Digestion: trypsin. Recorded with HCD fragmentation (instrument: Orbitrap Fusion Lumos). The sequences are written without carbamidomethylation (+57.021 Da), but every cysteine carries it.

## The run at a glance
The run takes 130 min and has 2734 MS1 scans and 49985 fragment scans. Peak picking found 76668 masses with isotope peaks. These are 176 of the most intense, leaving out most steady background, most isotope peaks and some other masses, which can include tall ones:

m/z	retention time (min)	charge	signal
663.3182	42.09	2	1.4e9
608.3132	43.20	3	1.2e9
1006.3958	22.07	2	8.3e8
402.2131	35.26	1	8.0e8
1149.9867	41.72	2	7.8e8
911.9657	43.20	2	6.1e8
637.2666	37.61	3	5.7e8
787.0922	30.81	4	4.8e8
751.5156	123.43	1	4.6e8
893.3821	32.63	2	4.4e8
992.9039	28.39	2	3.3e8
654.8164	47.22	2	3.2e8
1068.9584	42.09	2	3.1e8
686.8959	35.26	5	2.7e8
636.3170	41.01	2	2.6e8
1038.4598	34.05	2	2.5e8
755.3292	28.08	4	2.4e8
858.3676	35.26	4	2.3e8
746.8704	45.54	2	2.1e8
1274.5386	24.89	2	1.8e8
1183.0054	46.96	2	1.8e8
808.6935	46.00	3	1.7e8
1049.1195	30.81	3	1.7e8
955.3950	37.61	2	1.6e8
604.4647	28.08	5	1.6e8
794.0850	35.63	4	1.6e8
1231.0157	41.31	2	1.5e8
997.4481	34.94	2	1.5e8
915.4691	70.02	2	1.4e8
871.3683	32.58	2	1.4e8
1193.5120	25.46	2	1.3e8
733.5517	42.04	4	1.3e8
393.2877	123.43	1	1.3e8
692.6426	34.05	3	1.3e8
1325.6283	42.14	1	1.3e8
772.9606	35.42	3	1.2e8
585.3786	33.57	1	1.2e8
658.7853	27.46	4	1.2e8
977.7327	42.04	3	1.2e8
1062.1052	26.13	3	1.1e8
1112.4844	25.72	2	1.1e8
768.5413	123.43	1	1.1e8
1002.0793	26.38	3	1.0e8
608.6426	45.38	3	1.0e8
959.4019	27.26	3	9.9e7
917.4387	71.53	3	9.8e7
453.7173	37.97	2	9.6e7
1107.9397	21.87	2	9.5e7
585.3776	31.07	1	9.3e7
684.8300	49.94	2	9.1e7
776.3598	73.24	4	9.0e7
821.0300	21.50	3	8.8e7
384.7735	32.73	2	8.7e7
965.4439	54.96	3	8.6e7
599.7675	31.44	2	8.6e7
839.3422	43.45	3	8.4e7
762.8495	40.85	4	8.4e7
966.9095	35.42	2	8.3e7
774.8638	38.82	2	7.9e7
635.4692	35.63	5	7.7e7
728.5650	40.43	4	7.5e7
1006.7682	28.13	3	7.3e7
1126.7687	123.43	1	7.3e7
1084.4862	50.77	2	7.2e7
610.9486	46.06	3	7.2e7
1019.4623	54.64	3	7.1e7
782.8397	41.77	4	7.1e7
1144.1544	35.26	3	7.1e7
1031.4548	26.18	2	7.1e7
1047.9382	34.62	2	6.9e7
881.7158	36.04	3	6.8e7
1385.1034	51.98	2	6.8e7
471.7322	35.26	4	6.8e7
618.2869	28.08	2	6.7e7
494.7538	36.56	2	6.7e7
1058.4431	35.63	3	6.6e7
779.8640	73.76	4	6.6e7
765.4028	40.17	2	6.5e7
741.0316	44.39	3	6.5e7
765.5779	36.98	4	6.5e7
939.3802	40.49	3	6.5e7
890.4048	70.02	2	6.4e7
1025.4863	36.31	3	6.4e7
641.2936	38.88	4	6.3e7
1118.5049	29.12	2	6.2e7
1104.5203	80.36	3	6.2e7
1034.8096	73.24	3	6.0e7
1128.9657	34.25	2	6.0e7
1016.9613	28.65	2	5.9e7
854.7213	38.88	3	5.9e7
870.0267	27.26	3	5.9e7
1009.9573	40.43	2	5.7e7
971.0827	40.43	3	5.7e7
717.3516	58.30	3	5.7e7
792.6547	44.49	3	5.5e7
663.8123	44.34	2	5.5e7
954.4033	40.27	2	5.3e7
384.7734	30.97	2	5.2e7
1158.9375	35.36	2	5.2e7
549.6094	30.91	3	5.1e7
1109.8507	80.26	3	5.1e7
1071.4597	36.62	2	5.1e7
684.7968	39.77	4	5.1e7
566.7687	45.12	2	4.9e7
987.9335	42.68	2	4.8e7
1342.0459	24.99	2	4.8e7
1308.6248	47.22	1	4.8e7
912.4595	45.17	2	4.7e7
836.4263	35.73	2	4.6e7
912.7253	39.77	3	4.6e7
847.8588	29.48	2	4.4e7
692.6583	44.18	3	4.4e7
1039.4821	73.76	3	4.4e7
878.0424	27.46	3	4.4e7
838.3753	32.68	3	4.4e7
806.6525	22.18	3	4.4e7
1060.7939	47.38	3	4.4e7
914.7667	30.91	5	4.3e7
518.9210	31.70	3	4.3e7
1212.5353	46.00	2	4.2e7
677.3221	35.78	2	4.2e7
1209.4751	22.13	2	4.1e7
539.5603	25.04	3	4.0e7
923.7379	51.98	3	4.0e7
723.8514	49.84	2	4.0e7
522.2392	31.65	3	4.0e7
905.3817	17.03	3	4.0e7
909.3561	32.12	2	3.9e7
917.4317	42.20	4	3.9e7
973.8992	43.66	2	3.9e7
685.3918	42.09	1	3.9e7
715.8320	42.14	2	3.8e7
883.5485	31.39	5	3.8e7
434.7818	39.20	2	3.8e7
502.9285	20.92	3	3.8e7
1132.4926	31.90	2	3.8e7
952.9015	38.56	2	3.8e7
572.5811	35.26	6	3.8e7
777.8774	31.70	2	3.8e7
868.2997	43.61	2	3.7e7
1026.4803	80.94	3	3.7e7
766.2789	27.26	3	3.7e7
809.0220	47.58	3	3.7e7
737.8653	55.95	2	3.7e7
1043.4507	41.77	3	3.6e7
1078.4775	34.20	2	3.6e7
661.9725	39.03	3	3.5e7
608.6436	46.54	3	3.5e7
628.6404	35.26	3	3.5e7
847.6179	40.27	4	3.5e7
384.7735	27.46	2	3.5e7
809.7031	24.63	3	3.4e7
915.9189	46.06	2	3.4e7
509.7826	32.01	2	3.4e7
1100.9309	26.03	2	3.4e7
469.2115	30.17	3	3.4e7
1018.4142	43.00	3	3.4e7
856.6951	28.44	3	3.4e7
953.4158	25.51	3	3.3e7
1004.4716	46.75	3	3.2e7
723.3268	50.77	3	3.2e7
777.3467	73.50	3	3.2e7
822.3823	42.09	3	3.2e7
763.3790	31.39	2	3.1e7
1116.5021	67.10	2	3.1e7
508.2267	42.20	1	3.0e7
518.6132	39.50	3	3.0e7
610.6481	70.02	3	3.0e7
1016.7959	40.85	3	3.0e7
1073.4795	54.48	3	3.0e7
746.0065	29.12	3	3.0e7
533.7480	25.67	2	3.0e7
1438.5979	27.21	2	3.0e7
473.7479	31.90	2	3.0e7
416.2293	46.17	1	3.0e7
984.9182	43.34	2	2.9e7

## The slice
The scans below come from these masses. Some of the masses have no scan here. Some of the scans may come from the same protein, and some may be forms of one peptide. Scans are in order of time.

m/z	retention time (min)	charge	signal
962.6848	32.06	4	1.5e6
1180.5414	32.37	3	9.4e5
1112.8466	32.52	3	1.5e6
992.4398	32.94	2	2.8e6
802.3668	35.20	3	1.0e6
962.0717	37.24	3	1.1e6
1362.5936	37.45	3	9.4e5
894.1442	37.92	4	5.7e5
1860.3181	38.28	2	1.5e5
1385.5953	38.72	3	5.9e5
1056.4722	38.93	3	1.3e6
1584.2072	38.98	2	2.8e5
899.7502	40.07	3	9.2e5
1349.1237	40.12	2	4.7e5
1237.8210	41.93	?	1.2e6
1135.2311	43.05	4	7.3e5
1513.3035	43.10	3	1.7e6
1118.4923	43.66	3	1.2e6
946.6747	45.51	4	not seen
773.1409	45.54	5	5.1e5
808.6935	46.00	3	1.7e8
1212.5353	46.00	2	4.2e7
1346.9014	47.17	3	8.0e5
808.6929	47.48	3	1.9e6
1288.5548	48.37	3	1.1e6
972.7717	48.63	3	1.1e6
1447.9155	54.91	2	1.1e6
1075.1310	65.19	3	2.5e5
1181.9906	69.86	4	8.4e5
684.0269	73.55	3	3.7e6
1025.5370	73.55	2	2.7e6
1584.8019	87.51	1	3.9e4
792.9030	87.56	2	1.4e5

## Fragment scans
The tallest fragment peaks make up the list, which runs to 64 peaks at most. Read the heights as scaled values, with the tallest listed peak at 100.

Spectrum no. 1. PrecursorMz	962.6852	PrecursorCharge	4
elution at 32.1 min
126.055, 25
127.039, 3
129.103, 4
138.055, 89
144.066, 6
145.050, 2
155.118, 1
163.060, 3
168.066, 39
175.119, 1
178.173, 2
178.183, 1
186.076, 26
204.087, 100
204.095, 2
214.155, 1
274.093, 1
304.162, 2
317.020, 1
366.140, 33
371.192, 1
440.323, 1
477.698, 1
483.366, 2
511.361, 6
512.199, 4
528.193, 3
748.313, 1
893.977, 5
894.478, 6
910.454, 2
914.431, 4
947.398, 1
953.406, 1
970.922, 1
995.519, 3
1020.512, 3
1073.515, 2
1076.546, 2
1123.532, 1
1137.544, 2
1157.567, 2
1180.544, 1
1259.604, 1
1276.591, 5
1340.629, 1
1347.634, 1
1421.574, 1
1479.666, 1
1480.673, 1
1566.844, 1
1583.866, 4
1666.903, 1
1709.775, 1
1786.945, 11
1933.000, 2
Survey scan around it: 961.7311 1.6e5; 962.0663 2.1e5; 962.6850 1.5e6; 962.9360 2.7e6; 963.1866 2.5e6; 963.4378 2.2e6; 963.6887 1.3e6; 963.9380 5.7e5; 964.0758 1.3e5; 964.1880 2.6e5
Leading candidate: not identified

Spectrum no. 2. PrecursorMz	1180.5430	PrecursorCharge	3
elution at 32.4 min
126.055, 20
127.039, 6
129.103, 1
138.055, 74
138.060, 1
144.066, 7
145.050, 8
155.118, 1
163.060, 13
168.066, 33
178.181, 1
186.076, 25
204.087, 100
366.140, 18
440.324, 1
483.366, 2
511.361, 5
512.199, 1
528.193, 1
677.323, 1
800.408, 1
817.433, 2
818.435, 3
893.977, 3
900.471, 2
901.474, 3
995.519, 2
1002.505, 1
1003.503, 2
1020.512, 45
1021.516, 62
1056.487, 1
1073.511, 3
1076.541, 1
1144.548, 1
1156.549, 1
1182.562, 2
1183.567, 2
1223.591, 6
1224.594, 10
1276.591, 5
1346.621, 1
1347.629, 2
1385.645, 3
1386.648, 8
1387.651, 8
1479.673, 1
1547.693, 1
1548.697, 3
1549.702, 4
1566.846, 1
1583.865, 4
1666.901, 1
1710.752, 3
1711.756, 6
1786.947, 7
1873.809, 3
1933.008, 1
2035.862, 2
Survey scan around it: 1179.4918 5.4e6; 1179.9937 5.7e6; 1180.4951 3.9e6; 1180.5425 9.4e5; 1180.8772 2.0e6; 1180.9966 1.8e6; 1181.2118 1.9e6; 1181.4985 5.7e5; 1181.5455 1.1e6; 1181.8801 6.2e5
Leading candidate: unassigned

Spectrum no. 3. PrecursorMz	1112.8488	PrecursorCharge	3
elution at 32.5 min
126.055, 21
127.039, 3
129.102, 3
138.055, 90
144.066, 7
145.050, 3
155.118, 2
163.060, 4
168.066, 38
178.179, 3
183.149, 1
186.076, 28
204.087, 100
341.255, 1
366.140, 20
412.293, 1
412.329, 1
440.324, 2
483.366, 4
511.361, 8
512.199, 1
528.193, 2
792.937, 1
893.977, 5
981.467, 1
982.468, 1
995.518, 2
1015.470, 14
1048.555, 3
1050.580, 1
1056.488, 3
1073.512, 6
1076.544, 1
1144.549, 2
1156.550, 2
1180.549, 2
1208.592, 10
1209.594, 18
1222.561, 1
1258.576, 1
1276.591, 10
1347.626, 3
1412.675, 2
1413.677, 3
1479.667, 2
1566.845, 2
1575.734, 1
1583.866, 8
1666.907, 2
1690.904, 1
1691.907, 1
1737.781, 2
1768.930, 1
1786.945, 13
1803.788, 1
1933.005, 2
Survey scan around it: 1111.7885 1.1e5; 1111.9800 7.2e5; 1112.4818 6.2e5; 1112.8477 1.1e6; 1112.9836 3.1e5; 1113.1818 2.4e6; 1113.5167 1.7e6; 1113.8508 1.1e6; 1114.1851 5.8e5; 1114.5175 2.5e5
Leading candidate: KVLVAPPSEEANTTK carrying about 1753 Da of N-glycan of unsettled composition
Est. probability: 90%
Interpreted peaks:
y1-H2O+: 129.102
ox HexNAc fragment: 138.055
ox HexNAc fragment: 144.066
ox HexNAc-2H2O: 168.066
ox HexNAc-H2O: 186.076
ox HexNAc: 204.087
b3+: 341.255
ox HexHexNAc: 366.140
a4+: 412.329
b4+: 440.324
a5+: 483.366
b5+: 511.361
ox HexHexNAcFuc: 512.199
ox Hex2HexNAc: 528.193
Y1++: 893.977
Y2++: 995.518
b10+: 1050.580
y10-NH3+: 1056.488
y10+: 1073.512
Y3++: 1076.544
y11+: 1144.549
Y0+: 1583.866
Y1+: 1786.945
Y1+Fuc+: 1933.005

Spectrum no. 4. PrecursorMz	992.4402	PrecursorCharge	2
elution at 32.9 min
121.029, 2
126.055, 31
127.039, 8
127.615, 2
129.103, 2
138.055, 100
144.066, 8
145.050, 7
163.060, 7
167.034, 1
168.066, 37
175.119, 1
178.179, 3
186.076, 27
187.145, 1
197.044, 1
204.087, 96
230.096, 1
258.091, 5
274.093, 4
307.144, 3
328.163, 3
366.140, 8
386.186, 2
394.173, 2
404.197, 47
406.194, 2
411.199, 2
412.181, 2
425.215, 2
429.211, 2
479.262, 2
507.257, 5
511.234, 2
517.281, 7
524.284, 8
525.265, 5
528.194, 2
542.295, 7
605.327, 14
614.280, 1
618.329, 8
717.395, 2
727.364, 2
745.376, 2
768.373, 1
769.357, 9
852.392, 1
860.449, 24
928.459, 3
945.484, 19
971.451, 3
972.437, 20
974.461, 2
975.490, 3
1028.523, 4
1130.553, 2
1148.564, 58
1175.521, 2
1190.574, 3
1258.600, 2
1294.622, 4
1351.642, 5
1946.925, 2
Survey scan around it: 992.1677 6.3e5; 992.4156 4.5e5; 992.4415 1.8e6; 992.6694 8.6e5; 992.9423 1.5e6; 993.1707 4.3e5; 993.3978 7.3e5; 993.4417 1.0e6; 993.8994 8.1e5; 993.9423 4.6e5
Leading candidate: GGNVTLPCK carrying about 1038 Da of N-glycan of unsettled composition
Est. probability: 90%
Interpreted peaks:
y1-H2O+: 129.103
ox HexNAc fragment: 138.055
ox HexNAc fragment: 144.066
ox HexNAc-2H2O: 168.066
ox HexNAc-H2O: 186.076
ox HexNAc: 204.087
int PC-CO: 230.096
int PC: 258.091
y2+: 307.144
b4+: 328.163
ox HexHexNAc: 366.140
y3-H2O+: 386.186
y3+: 404.197
b5-H2O+: 411.199
b5-NH3+: 412.181
b5+: 429.211
y4+: 517.281
b6-H2O+: 524.284
b6-NH3+: 525.265
ox Hex2HexNAc: 528.194
b6+: 542.295
y5+: 618.329
y6+: 717.395
Y0+: 945.484
Y1+: 1148.564
Y1+Fuc+: 1294.622
Y2+: 1351.642

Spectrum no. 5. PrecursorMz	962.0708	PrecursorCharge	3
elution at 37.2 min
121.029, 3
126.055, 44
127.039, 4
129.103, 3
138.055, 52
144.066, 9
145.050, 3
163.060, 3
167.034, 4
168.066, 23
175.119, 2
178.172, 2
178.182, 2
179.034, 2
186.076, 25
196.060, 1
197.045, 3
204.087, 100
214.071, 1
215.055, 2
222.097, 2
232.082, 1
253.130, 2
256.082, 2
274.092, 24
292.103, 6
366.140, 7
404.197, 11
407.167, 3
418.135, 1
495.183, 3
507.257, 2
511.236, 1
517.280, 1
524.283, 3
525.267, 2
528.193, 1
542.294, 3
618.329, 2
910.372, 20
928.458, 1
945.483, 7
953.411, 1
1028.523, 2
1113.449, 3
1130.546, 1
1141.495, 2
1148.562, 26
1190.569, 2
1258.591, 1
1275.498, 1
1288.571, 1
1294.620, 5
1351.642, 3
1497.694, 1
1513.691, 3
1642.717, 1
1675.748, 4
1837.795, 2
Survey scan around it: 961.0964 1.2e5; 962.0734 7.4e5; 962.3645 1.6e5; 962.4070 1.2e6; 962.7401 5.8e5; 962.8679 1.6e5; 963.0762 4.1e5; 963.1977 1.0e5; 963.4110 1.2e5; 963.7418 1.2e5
Leading candidate: GGN[Glycan:HexNAc5Hex3Fuc1NeuAc1]VTLPCK
Est. probability: 90%
Interpreted peaks:
y1-H2O+: 129.103
ox HexNAc fragment: 138.055
ox HexNAc fragment: 144.066
ox HexNAc-2H2O: 168.066
ox HexNAc-H2O: 186.076
ox HexNAc: 204.087
ox NeuAc-H2O: 274.092
ox NeuAc: 292.103
ox HexHexNAc: 366.140
y3+: 404.197
y4+: 517.280
b6-H2O+: 524.283
b6-NH3+: 525.267
ox Hex2HexNAc: 528.193
b6+: 542.294
y5+: 618.329
Y0+: 945.483
Y1+: 1148.562
Y1+Fuc+: 1294.620
Y2+: 1351.642
Y2+Fuc+: 1497.694
Y3+: 1513.691
Y4+: 1675.748
Y5+: 1837.795

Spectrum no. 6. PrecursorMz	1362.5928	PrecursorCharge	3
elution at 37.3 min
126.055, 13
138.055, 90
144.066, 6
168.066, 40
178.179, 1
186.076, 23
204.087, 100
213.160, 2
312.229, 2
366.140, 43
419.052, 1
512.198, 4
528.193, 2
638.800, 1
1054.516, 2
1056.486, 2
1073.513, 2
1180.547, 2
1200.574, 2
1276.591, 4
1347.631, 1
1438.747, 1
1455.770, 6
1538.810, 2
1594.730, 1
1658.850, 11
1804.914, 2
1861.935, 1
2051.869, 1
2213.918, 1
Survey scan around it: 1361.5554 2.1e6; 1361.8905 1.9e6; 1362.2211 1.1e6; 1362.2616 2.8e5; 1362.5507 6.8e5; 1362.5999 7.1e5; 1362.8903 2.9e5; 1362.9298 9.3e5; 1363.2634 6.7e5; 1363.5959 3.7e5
Leading candidate: VLVAPPSEEANTTK, glycosylated (about 2629 Da of glycan, composition uncertain), taking the precursor as the M+1 isotope peak
Est. probability: 90%
Interpreted peaks:
ox HexNAc fragment: 138.055
ox HexNAc fragment: 144.066
ox HexNAc-2H2O: 168.066
ox HexNAc-H2O: 186.076
ox HexNAc: 204.087
b2+: 213.160
b3+: 312.229
ox HexHexNAc: 366.140
ox HexHexNAcFuc: 512.198
ox Hex2HexNAc: 528.193
y10-NH3+: 1056.486
y10+: 1073.513
Y0+: 1455.770
Y1+: 1658.850
Y1+Fuc+: 1804.914
Y2+: 1861.935

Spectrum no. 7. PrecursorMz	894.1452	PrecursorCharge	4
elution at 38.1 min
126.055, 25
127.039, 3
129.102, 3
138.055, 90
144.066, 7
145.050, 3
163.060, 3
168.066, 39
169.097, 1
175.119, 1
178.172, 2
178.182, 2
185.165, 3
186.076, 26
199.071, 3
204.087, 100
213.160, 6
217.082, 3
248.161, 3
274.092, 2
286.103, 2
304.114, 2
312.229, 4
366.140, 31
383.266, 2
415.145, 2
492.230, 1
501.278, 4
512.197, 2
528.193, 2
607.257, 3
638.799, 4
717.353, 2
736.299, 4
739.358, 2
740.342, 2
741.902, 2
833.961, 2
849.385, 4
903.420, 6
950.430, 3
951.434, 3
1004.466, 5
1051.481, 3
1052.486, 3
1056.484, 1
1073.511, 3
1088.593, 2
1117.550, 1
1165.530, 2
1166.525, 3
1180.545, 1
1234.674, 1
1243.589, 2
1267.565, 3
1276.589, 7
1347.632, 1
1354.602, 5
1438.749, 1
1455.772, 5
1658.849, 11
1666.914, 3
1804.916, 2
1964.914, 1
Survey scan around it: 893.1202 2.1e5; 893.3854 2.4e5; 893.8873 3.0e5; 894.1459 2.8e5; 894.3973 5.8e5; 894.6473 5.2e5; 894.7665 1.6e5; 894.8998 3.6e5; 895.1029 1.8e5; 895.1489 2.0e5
Leading candidate: VLVAPPSEEANTTK plus an N-glycan near 2118 Da; its composition is open
Est. probability: 90%
Interpreted peaks:
y1-H2O+: 129.102
ox HexNAc fragment: 138.055
ox HexNAc fragment: 144.066
ox HexNAc-2H2O: 168.066
int AP: 169.097
a2+: 185.165
ox HexNAc-H2O: 186.076
int SE-H2O: 199.071
ox HexNAc: 204.087
b2+: 213.160
int SE: 217.082
y2+: 248.161
b3+: 312.229
ox HexHexNAc: 366.140
b4+: 383.266
ox HexHexNAcFuc: 512.197
ox Hex2HexNAc: 528.193
y10-NH3+: 1056.484
y10+: 1073.511
Y0+: 1455.772
Y1+: 1658.849
Y1+Fuc+: 1804.916

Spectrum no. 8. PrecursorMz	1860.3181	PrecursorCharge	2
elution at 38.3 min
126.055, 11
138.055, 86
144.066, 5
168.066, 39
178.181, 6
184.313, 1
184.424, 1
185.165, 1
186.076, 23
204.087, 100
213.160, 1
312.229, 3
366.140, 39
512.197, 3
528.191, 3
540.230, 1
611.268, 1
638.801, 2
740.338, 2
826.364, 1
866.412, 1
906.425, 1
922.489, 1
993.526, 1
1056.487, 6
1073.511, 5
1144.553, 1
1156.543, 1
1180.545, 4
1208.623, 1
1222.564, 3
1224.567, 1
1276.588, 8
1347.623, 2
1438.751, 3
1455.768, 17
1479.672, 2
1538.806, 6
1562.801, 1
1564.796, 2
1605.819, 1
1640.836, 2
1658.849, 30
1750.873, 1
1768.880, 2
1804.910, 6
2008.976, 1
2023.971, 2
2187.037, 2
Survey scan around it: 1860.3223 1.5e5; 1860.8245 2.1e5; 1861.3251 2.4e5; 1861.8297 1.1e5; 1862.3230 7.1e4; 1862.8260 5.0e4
Leading candidate: VLVAPPSEEANTTK, glycosylated (about 2264 Da of glycan, composition uncertain)
Est. probability: 90%
Interpreted peaks:
ox HexNAc fragment: 138.055
ox HexNAc fragment: 144.066
ox HexNAc-2H2O: 168.066
a2+: 185.165
ox HexNAc-H2O: 186.076
ox HexNAc: 204.087
b2+: 213.160
b3+: 312.229
ox HexHexNAc: 366.140
ox HexHexNAcFuc: 512.197
ox Hex2HexNAc: 528.191
int PPSEE: 540.230
int PPSEEA: 611.268
b9+: 922.489
b10+: 993.526
y10-NH3+: 1056.487
y10+: 1073.511
y11+: 1144.553
b12+: 1208.623
Y0+: 1455.768
Y1+: 1658.849
Y1+Fuc+: 1804.910
Y3+: 2023.971

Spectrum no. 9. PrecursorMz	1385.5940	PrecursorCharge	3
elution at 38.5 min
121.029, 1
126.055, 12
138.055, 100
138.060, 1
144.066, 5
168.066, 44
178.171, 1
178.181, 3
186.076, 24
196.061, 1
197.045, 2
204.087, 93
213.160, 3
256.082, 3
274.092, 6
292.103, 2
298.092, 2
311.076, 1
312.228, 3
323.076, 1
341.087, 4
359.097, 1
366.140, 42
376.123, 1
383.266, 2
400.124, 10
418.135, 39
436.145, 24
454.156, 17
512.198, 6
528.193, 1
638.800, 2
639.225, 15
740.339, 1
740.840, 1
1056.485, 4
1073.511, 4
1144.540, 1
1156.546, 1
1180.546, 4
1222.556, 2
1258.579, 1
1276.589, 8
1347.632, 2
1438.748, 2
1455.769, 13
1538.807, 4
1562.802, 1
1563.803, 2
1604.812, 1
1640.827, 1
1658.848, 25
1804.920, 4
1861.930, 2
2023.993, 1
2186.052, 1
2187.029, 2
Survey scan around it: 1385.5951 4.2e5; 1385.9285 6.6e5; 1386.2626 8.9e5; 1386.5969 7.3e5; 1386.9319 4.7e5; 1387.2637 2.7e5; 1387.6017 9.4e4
Leading candidate: VLVAPPSEEANTTK carrying about 2699 Da of N-glycan of unsettled composition
Est. probability: 90%
Interpreted peaks:
ox HexNAc fragment: 138.055
ox HexNAc fragment: 144.066
ox HexNAc-2H2O: 168.066
ox HexNAc-H2O: 186.076
ox HexNAc: 204.087
b2+: 213.160
ox NeuAc-H2O: 274.092
ox NeuAc: 292.103
b3+: 312.228
ox HexHexNAc: 366.140
b4+: 383.266
ox Hex2HexNAc: 528.193
y10-NH3+: 1056.485
y10+: 1073.511
y11+: 1144.540
Y0+: 1455.769
Y1+: 1658.848
Y2+: 1861.930
Y3+: 2023.993
Y4+: 2186.052

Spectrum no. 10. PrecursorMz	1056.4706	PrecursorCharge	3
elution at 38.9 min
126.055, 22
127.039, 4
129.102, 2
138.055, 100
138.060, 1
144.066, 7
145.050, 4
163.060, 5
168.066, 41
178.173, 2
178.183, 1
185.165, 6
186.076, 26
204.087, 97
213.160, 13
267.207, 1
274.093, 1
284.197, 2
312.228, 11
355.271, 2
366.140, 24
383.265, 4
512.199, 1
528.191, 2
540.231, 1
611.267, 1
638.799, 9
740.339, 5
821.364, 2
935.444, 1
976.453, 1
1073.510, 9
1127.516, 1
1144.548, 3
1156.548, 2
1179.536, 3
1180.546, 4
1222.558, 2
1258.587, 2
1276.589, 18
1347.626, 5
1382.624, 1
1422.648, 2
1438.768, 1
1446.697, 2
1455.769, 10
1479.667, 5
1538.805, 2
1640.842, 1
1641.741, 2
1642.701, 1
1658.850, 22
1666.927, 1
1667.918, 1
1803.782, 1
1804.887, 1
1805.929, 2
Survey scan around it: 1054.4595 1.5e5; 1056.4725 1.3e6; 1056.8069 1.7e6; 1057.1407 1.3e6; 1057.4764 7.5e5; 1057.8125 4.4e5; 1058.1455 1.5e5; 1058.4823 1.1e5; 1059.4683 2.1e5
Leading candidate: VLVAPPSEEANTTK plus an N-glycan near 1712 Da; its composition is open
Est. probability: 90%
Interpreted peaks:
y1-H2O+: 129.102
ox HexNAc fragment: 138.055
ox HexNAc fragment: 144.066
ox HexNAc-2H2O: 168.066
a2+: 185.165
ox HexNAc-H2O: 186.076
ox HexNAc: 204.087
b2+: 213.160
int LVA: 284.197
b3+: 312.228
a4+: 355.271
ox HexHexNAc: 366.140
b4+: 383.265
ox HexHexNAcFuc: 512.199
ox Hex2HexNAc: 528.191
int PPSEE: 540.231
int PPSEEA: 611.267
y9+: 976.453
y10+: 1073.510
y11-NH3+: 1127.516
y11+: 1144.548
Y0+: 1455.769
Y1+: 1658.850

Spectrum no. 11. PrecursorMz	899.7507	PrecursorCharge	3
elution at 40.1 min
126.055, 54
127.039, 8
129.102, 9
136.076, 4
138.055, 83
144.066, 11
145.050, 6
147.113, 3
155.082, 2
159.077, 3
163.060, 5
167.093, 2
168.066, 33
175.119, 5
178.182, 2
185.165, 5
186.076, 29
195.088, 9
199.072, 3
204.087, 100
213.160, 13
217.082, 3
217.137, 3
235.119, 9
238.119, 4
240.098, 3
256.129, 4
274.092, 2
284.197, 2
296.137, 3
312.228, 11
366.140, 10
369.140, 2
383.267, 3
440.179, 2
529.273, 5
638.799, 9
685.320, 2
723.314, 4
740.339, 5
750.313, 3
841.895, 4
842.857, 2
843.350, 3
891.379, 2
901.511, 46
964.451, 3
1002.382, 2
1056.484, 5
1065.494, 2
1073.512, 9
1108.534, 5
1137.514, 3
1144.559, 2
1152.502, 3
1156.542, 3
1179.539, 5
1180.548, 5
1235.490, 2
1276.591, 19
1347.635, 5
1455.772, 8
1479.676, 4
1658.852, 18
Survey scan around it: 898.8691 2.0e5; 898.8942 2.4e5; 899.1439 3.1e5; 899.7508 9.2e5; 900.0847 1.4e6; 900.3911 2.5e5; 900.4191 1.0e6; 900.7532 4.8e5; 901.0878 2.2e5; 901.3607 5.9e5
Leading candidate: VLVAPPSEEANTTK, glycosylated (about 1241 Da of glycan, composition uncertain)
Est. probability: 90%
Interpreted peaks:
y1-H2O+: 129.102
ox HexNAc fragment: 138.055
ox HexNAc fragment: 144.066
y1+: 147.113
ox HexNAc-2H2O: 168.066
a2+: 185.165
ox HexNAc-H2O: 186.076
int SE-H2O: 199.072
ox HexNAc: 204.087
b2+: 213.160
int SE: 217.082
int LVA: 284.197
b3+: 312.228
ox HexHexNAc: 366.140
b4+: 383.267
y10-NH3+: 1056.484
y10+: 1073.512
y11+: 1144.559
Y0+: 1455.772
Y1+: 1658.852

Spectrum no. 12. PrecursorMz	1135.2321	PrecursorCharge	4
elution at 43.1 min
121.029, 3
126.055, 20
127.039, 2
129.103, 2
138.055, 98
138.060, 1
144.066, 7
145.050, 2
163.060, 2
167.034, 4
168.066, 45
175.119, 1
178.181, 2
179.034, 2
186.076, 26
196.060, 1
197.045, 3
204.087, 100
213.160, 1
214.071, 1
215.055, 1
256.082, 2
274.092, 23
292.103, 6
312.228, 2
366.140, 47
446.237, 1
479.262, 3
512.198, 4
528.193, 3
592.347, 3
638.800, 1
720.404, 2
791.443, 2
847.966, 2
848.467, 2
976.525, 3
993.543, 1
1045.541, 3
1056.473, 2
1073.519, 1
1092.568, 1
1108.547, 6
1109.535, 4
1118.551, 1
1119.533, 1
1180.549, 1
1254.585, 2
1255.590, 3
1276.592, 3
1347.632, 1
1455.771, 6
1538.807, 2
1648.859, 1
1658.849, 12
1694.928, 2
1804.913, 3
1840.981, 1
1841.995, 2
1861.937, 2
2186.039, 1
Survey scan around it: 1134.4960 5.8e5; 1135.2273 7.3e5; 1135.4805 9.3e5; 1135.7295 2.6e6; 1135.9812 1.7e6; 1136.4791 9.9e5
Leading candidate: VLVAPPSEEANTTK, glycosylated (about 3082 Da of glycan, composition uncertain)
Est. probability: 90%
Interpreted peaks:
y1-H2O+: 129.103
ox HexNAc fragment: 138.055
ox HexNAc fragment: 144.066
ox HexNAc-2H2O: 168.066
ox HexNAc-H2O: 186.076
ox HexNAc: 204.087
b2+: 213.160
ox NeuAc-H2O: 274.092
ox NeuAc: 292.103
b3+: 312.228
ox HexHexNAc: 366.140
ox HexHexNAcFuc: 512.198
ox Hex2HexNAc: 528.193
b10+: 993.543
y10-NH3+: 1056.473
y10+: 1073.519
Y0+: 1455.771
Y1+: 1658.849
Y1+Fuc+: 1804.913
Y2+: 1861.937
Y4+: 2186.039

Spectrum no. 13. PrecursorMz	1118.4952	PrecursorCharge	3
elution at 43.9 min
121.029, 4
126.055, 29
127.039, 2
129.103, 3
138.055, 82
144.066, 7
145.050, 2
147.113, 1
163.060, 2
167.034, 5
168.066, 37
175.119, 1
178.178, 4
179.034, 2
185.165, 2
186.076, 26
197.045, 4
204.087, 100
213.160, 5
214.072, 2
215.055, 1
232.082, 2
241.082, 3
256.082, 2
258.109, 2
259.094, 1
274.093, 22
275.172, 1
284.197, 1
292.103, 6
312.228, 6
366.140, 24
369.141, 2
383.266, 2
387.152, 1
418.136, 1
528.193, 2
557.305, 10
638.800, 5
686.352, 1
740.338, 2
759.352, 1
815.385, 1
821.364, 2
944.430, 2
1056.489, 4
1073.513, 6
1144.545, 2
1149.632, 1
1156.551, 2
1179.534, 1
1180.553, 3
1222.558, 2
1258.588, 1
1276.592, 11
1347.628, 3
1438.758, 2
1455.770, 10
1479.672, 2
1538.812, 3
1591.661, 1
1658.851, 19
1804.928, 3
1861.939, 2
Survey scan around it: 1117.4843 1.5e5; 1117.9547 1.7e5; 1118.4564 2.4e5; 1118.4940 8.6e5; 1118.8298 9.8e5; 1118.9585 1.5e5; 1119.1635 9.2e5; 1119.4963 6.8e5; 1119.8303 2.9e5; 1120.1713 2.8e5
Leading candidate: VLVAPPSEEAN[Glycan:HexNAc4Hex4Fuc1NeuAc1]TTK
Est. probability: 90%
Interpreted peaks:
y1-H2O+: 129.103
ox HexNAc fragment: 138.055
ox HexNAc fragment: 144.066
y1+: 147.113
ox HexNAc-2H2O: 168.066
a2+: 185.165
ox HexNAc-H2O: 186.076
ox HexNAc: 204.087
b2+: 213.160
int EE-H2O: 241.082
int EE: 259.094
ox NeuAc-H2O: 274.093
int LVA: 284.197
ox NeuAc: 292.103
b3+: 312.228
ox HexHexNAc: 366.140
b4+: 383.266
ox Hex2HexNAc: 528.193
y10-NH3+: 1056.489
y10+: 1073.513
y11+: 1144.545
Y0+: 1455.770
Y1+: 1658.851
Y2+: 1861.939

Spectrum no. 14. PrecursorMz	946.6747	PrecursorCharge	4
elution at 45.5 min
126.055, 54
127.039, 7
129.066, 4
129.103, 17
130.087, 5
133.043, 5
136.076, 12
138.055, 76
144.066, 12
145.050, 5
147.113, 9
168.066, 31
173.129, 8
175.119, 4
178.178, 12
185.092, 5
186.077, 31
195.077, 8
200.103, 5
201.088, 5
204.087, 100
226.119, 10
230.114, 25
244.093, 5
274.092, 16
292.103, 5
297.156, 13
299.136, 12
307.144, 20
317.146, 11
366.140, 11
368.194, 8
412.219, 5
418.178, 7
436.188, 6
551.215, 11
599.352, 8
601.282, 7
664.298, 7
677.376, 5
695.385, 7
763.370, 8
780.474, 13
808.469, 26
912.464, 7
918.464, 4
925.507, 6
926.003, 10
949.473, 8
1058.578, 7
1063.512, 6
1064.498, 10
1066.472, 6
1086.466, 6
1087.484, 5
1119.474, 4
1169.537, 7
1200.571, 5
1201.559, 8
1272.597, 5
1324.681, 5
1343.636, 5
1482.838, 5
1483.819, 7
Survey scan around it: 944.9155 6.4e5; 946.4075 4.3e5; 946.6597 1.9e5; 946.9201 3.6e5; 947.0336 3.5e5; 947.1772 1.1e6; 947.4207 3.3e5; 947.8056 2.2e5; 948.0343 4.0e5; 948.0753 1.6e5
Leading candidate: TQSIYDDKN[Deamidated]HRESNSNQCVYAAHN[Deamidated]SVVIDECK
Est. probability: 50%
Other candidates: TQSIYDDKNHRESNSN[Deamidated]QCVYAAHN[Deamidated]SVVIDECK (prob. 15%); TQSIYDDKNHRESN[Deamidated]SNQCVYAAHN[Deamidated]SVVIDECK (prob. 15%); TQSIYDDKNHRESNSNQ[Deamidated]CVYAAHN[Deamidated]SVVIDECK (prob. 5%)
Interpreted peaks, taking the likeliest candidate:
y1-H2O+: 129.103
y1-NH3+: 130.087
imm(C(cam)): 133.043
imm(Y): 136.076
y1+: 147.113
b2+: 230.114
b3-H2O+: 299.136
y2+: 307.144
b3+: 317.146
b4-H2O+: 412.219
y3-H2O+: 418.178
y3+: 436.188
y4+: 551.215
y10++: 601.282
y5+: 664.298
y6+: 763.370
y8+: 949.473
y9+: 1064.498
b9+: 1066.472
y10+: 1201.559
y11+: 1272.597
y12+: 1343.636

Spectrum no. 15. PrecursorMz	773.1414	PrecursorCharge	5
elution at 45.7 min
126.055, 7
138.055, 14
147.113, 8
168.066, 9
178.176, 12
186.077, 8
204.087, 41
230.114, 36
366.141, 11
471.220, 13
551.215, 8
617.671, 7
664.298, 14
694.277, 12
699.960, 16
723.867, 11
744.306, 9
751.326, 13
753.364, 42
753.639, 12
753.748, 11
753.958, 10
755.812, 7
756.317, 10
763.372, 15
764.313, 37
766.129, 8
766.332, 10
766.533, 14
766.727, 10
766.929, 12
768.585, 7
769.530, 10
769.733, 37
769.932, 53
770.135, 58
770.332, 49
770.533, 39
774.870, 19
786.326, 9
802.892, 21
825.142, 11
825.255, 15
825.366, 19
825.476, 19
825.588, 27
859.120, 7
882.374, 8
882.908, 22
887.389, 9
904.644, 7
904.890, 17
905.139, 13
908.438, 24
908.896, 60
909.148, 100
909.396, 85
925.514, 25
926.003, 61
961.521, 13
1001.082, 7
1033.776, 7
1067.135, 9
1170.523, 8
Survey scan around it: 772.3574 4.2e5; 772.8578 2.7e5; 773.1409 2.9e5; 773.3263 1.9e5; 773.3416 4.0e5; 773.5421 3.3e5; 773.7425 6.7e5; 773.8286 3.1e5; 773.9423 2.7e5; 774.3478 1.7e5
Leading candidate: TQSIY[Phospho]DDKNHRESNSNQCVYAAHNSVVIDECK
Est. probability: 35%
Other candidates: TQS[Phospho]IYDDKNHRESNSNQCVYAAHNSVVIDECK (prob. 25%); T[Phospho]QSIYDDKNHRESNSNQCVYAAHNSVVIDECK (prob. 5%); TQSIYDDKNHRES[Phospho]NSNQCVYAAHNSVVIDECK (prob. 5%)
Interpreted peaks, taking the likeliest candidate:
y1+: 147.113
b2+: 230.114
y4+: 551.215
y5+: 664.298
b17+++: 699.960
y13++: 753.364
y6+: 763.372
prec-H2O^5: 769.530
prec-NH3^5: 769.733
prec-NH3^5 M+1: 769.932
prec-NH3^5 M+2: 770.135
prec-NH3^5 M+3: 770.332
b19+++: 786.326
y14++: 802.892
y15++: 882.908
b26+++: 1033.776

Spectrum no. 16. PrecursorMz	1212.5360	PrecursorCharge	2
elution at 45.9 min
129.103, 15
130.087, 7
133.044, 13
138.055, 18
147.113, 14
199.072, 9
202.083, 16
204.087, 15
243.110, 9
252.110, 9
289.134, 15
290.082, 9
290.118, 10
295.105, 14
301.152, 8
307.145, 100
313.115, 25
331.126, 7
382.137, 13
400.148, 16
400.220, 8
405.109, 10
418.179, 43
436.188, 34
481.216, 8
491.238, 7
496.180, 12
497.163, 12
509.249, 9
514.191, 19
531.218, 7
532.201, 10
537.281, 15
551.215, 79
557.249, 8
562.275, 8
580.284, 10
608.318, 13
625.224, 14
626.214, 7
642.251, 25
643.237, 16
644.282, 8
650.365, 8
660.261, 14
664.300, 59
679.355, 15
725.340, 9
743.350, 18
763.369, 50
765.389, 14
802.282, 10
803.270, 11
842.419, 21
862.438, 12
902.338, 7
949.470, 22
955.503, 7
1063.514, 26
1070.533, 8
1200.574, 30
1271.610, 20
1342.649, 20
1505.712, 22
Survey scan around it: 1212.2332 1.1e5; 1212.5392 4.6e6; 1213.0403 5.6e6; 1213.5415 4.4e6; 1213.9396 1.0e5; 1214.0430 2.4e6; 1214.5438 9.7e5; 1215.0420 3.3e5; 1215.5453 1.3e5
Leading candidate: ESNSNQCVYAAHNSVVIDECK
Est. probability: 98%
Interpreted peaks:
y1-H2O+: 129.103
y1-NH3+: 130.087
imm(C(cam)): 133.044
y1+: 147.113
b2-H2O+: 199.072
int SN: 202.083
int NQ: 243.110
int HN: 252.110
y2-H2O+: 289.134
int EC: 290.082
y2-NH3+: 290.118
int NSV: 301.152
y2+: 307.145
b3-H2O+: 313.115
b3+: 331.126
b4-H2O+: 400.148
int NSVV: 400.220
int DEC: 405.109
y3-H2O+: 418.179
y3+: 436.188
b5-H2O+: 514.191
b5+: 532.201
y4+: 551.215
b6-H2O+: 642.251
b6-NH3+: 643.237
b6+: 660.261
y5+: 664.300
y6+: 763.369
b7-H2O+: 802.282
b7-NH3+: 803.270
y7+: 862.438
b8-NH3+: 902.338
y8+: 949.470
y9+: 1063.514
y10+: 1200.574
y11+: 1271.610
y12+: 1342.649
y13+: 1505.712

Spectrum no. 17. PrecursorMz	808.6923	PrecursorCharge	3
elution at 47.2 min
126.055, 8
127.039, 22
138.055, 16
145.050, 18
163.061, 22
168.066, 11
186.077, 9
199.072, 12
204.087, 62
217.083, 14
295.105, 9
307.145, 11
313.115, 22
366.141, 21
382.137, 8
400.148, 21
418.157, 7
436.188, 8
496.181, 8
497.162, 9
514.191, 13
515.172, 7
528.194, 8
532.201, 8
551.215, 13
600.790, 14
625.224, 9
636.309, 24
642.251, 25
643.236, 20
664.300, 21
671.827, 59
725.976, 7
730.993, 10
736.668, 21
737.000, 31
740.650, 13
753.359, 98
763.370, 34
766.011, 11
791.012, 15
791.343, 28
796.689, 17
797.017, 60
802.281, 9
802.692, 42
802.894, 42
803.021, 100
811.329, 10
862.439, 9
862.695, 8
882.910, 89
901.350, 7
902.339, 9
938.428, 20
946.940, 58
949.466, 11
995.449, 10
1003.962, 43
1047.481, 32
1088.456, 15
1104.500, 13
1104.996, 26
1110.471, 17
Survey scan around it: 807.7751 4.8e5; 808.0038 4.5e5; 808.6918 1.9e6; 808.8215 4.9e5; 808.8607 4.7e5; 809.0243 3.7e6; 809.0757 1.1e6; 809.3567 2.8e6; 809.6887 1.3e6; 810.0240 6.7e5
The same neutral mass as scan 16, in a different charge state. The peaks in common include that scan's b5+, y2+, y3+, y4+, y5+, y6+, y7+ and y8+.
Leading candidate: ESNSNQCVYAAHNSVVIDECK
Est. probability: 98%
Interpreted peaks:
b2-H2O+: 199.072
b2+: 217.083
y2+: 307.145
b3-H2O+: 313.115
b4-H2O+: 400.148
b4+: 418.157
y3+: 436.188
b5-H2O+: 514.191
b5-NH3+: 515.172
b5+: 532.201
y4+: 551.215
y10++: 600.790
y11++: 636.309
b6-H2O+: 642.251
b6-NH3+: 643.236
y5+: 664.300
y12++: 671.827
y19+++: 736.668
y19+++ M+1: 737.000
y13++: 753.359
y6+: 763.370
b7-H2O+: 802.281
prec-H2O+++: 802.692
y14++: 802.894
prec-NH3+++: 803.021
y7+: 862.439
y15++: 882.910
b8-H2O+: 901.350
b8-NH3+: 902.339
y16-NH3++: 938.428
y16++: 946.940
y8+: 949.466
y17-NH3++: 995.449
y17++: 1003.962
y18++: 1047.481
y19++: 1104.500
y19++ M+1: 1104.996

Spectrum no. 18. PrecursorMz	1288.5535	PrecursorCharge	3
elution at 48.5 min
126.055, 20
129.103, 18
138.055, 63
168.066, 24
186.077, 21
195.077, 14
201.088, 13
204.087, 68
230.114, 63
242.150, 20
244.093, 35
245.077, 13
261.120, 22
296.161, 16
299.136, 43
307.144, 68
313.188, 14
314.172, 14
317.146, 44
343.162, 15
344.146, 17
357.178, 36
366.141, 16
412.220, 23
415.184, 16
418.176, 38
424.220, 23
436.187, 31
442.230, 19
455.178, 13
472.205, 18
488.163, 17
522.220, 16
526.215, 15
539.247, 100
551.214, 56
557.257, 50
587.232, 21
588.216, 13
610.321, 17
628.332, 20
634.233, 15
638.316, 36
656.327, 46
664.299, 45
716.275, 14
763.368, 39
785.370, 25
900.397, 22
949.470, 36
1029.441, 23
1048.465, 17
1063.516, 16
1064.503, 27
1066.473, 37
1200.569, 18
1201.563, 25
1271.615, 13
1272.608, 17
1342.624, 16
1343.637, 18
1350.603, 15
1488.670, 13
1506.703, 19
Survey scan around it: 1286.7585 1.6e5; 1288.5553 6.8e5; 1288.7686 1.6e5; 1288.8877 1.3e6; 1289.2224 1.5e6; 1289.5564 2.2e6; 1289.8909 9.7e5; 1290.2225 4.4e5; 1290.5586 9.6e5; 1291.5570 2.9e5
Leading candidate: TQSIYDDKNHRESNS[Phospho]NQCVYAAHN[Deamidated]SVVIDECK with an M+1 precursor
Est. probability: 35%
Other candidates: TQSIYDDKN[Deamidated]HRESNS[Phospho]NQCVYAAHNSVVIDECK with an M+1 precursor (prob. 25%); TQSIYDDKNHRESNS[Phospho]N[Deamidated]QCVYAAHNSVVIDECK with an M+1 precursor (prob. 15%); TQSIYDDKNHRESN[Deamidated]S[Phospho]NQCVYAAHNSVVIDECK with an M+1 precursor (prob. 10%)
Interpreted peaks, taking the likeliest candidate:
y1-H2O+: 129.103
b2+: 230.114
b3-H2O+: 299.136
y2+: 307.144
b3+: 317.146
b4-H2O+: 412.220
y3-H2O+: 418.176
y3+: 436.187
int YDDK: 522.220
y4+: 551.214
y5+: 664.299
y6+: 763.368
y8+: 949.470
b9-NH3+: 1048.465
y9+: 1064.503
y10+: 1201.563
y12+: 1343.637
y23-H3PO4++: 1350.603
y13-H2O+: 1488.670
y13+: 1506.703

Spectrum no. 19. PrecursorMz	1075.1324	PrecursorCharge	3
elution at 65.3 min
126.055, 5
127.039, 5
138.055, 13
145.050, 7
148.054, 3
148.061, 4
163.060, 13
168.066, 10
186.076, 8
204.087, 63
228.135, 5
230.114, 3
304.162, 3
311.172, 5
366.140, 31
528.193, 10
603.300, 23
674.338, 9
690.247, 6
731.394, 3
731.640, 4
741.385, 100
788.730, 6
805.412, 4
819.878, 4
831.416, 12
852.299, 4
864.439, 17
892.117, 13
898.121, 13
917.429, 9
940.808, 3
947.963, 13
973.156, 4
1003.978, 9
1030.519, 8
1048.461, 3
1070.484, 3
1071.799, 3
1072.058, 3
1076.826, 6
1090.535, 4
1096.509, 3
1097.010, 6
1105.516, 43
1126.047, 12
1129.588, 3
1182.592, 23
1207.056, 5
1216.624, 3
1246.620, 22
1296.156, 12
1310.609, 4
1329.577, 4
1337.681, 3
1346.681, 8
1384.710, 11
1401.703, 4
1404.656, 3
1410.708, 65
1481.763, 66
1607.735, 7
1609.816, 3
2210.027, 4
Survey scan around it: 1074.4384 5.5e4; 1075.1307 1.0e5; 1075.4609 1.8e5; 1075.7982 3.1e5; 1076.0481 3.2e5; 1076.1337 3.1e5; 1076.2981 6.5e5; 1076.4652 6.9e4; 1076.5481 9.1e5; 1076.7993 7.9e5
Leading candidate: AVISMLN[Glycan:HexNAc2Hex5]ETMNEAPEETK
Est. probability: 90%
Interpreted peaks:
ox HexNAc fragment: 138.055
ox HexNAc-2H2O: 168.066
ox HexNAc-H2O: 186.076
ox HexNAc: 204.087
ox HexHexNAc: 366.140
ox Hex2HexNAc: 528.193
y5+: 603.300
y6+: 674.338
y8+: 917.429
Y0++: 1003.978
y9+: 1048.461
b10+: 1090.535
Y1++: 1105.516
Y2++: 1207.056
b13+: 1404.656
Y1+: 2210.027

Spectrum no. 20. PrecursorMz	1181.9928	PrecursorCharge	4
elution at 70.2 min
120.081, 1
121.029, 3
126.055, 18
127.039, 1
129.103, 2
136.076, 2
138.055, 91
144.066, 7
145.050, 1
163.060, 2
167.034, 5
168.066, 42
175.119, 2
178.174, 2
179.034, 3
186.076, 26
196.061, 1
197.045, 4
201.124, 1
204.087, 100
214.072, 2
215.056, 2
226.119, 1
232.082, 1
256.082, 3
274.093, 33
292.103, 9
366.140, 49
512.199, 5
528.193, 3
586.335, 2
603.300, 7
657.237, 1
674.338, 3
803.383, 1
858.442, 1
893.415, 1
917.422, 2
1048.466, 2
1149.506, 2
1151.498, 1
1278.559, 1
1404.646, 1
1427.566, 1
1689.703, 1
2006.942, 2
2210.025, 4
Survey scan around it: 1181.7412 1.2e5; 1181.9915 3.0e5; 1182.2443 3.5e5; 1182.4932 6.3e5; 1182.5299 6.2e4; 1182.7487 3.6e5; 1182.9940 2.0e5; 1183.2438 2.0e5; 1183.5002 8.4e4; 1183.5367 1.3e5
Leading candidate: AVISMLNETMNEAPEETK, glycosylated (about 2718 Da of glycan, composition uncertain)
Est. probability: 90%
Interpreted peaks:
y1-H2O+: 129.103
ox HexNAc fragment: 138.055
ox HexNAc fragment: 144.066
ox HexNAc-2H2O: 168.066
ox HexNAc-H2O: 186.076
int IS: 201.124
ox HexNAc: 204.087
ox HexHexNAc: 366.140
ox Hex2HexNAc: 528.193
y5+: 603.300
y6+: 674.338
y7+: 803.383
b8+: 858.442
y8+: 917.422
y9+: 1048.466
y10+: 1149.506
y11+: 1278.559
b13+: 1404.646
Y0+: 2006.942
Y1+: 2210.025

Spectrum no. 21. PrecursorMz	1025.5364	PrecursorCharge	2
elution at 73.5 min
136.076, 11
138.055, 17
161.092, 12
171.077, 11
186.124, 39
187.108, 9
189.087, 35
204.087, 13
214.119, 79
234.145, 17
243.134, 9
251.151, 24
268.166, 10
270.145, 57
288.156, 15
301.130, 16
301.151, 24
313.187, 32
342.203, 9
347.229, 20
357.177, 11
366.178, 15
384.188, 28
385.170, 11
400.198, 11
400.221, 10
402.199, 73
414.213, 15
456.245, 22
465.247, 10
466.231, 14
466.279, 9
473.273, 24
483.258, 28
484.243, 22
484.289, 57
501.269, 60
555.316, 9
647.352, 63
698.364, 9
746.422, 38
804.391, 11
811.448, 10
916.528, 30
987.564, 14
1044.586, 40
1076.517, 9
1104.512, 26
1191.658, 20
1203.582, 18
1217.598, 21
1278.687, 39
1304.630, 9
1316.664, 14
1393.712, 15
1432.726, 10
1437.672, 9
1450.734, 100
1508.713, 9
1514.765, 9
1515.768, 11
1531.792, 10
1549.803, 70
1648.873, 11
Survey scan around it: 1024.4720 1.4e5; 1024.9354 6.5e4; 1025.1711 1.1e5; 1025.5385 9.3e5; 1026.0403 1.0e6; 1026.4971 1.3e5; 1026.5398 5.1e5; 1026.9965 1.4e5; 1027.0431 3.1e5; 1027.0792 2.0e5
Leading candidate: TSVNVVGDSFGAGIVYHLSK
Est. probability: 99%
Interpreted peaks:
imm(Y): 136.076
a2+: 161.092
b2-H2O+: 171.077
int VN-CO: 186.124
int SV: 187.108
b2+: 189.087
int VN: 214.119
y2+: 234.145
int HL: 251.151
b3-H2O+: 270.145
b3+: 288.156
int YH: 301.130
int SVN: 301.151
int VNV: 313.187
y3+: 347.229
b4-H2O+: 384.188
b4-NH3+: 385.170
int VYH: 400.198
int SVNV: 400.221
b4+: 402.199
int YHL: 414.213
y4-H2O+: 466.279
a5+: 473.273
b5-H2O+: 483.258
b5-NH3+: 484.243
y4+: 484.289
b5+: 501.269
y5+: 647.352
y6+: 746.422
y8+: 916.528
y9+: 987.564
y10+: 1044.586
y11+: 1191.658
y12+: 1278.687
y13+: 1393.712
y14-H2O+: 1432.726
y14+: 1450.734
y15-H2O+: 1531.792
y15+: 1549.803
y16+: 1648.873

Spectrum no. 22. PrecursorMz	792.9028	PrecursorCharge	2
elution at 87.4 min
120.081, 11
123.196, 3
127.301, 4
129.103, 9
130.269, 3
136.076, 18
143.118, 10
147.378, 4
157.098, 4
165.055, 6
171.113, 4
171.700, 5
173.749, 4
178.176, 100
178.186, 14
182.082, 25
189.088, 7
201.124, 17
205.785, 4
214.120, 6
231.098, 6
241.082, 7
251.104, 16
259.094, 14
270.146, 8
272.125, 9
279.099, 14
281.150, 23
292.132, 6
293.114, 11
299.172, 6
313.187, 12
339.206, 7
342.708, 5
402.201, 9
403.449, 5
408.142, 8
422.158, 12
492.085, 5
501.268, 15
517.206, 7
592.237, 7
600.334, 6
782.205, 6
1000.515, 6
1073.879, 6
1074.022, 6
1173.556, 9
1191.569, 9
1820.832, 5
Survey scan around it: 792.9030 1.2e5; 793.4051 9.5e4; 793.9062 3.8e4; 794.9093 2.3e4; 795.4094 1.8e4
Compared with scan 21, the neutral mass is about 465.27 Da lighter. The peaks in common include scan 21's b2+, b4+ and b5+. Shifted by that mass: that scan's y5+ to 182.082 (y1+ here), y6+ to 281.150 (y2+ here).
Leading candidate: TSVNVVGDSFGAGIVY
Est. probability: 90%
Interpreted peaks:
imm(F): 120.081
imm(Y): 136.076
y1+: 182.082
b2+: 189.088
b3-H2O+: 270.146
int VGD: 272.125
y2+: 281.150
int SFG: 292.132
int GAGI: 299.172
int VNV: 313.187
b4+: 402.201
b5+: 501.268
b6+: 600.334
b13-H2O+: 1173.556
b13+: 1191.569

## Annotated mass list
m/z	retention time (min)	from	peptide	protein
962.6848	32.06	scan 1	unknown	-
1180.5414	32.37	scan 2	unknown	-
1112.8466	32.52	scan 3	KVLVAPPSEEANTTK plus an N-glycan near 1753 Da; its composition is open	Slc1a2
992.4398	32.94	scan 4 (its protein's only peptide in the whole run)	GGNVTLPCK, glycosylated (about 1038 Da of glycan, composition uncertain)	Hapln1 (rests on one peptide)
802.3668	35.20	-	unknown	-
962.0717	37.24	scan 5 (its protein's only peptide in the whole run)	GGN[Glycan:HexNAc5Hex3Fuc1NeuAc1]VTLPCK	Hapln1 (rests on one peptide)
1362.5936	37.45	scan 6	VLVAPPSEEANTTK, glycosylated (about 2629 Da of glycan, composition uncertain), taking the precursor as the M+1 isotope peak	Slc1a2
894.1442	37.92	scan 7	VLVAPPSEEANTTK carrying about 2118 Da of N-glycan of unsettled composition	Slc1a2
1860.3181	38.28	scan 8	VLVAPPSEEANTTK with an N-glycan of about 2264 Da, composition not settled	Slc1a2
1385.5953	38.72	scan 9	VLVAPPSEEANTTK, glycosylated (about 2699 Da of glycan, composition uncertain)	Slc1a2
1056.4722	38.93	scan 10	VLVAPPSEEANTTK carrying about 1712 Da of N-glycan of unsettled composition	Slc1a2
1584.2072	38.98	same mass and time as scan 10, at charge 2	VLVAPPSEEANTTK plus an N-glycan near 1712 Da; its composition is open	Slc1a2
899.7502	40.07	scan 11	VLVAPPSEEANTTK carrying about 1241 Da of N-glycan of unsettled composition	Slc1a2
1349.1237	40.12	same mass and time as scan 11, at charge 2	VLVAPPSEEANTTK carrying about 1241 Da of N-glycan of unsettled composition	Slc1a2
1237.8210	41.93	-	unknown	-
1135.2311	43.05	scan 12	VLVAPPSEEANTTK with an N-glycan of about 3082 Da, composition not settled	Slc1a2
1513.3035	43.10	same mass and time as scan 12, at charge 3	VLVAPPSEEANTTK, glycosylated (about 3082 Da of glycan, composition uncertain)	Slc1a2
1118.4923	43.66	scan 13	VLVAPPSEEAN[Glycan:HexNAc4Hex4Fuc1NeuAc1]TTK	Slc1a2
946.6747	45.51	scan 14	TQSIYDDKN[Deamidated]HRESNSNQCVYAAHN[Deamidated]SVVIDECK (site uncertain)	Slc1a2
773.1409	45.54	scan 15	TQSIY[Phospho]DDKNHRESNSNQCVYAAHNSVVIDECK (only a guess)	Slc1a2, if the peptide is right
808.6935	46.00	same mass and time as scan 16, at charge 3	ESNSNQCVYAAHNSVVIDECK	Slc1a2
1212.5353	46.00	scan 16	ESNSNQCVYAAHNSVVIDECK	Slc1a2
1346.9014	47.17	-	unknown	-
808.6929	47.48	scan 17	ESNSNQCVYAAHNSVVIDECK	Slc1a2
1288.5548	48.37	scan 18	TQSIYDDKNHRESNS[Phospho]NQCVYAAHN[Deamidated]SVVIDECK with an M+1 precursor (uncertain)	Slc1a2
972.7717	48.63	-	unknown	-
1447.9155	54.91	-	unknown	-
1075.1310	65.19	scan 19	AVISMLN[Glycan:HexNAc2Hex5]ETMNEAPEETK	Slc1a2
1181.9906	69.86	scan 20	AVISMLNETMNEAPEETK carrying about 2718 Da of N-glycan of unsettled composition	Slc1a2
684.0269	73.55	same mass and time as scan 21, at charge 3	TSVNVVGDSFGAGIVYHLSK	Slc1a2
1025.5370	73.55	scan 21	TSVNVVGDSFGAGIVYHLSK	Slc1a2
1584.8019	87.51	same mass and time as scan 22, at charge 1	TSVNVVGDSFGAGIVY	Slc1a2
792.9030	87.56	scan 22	TSVNVVGDSFGAGIVY	Slc1a2

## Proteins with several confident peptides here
- Scans 3, 6, 7, 8, 9, 10, 11, 12, 13, 14, 16, 17, 18, 19, 20, 21 and 22: 7 peptides of Excitatory amino acid transporter 2 (Slc1a2, P43006). These scans cover residues 194-226, 478-497 and 518-549 of its 572 residues. Scan 15 may belong here too.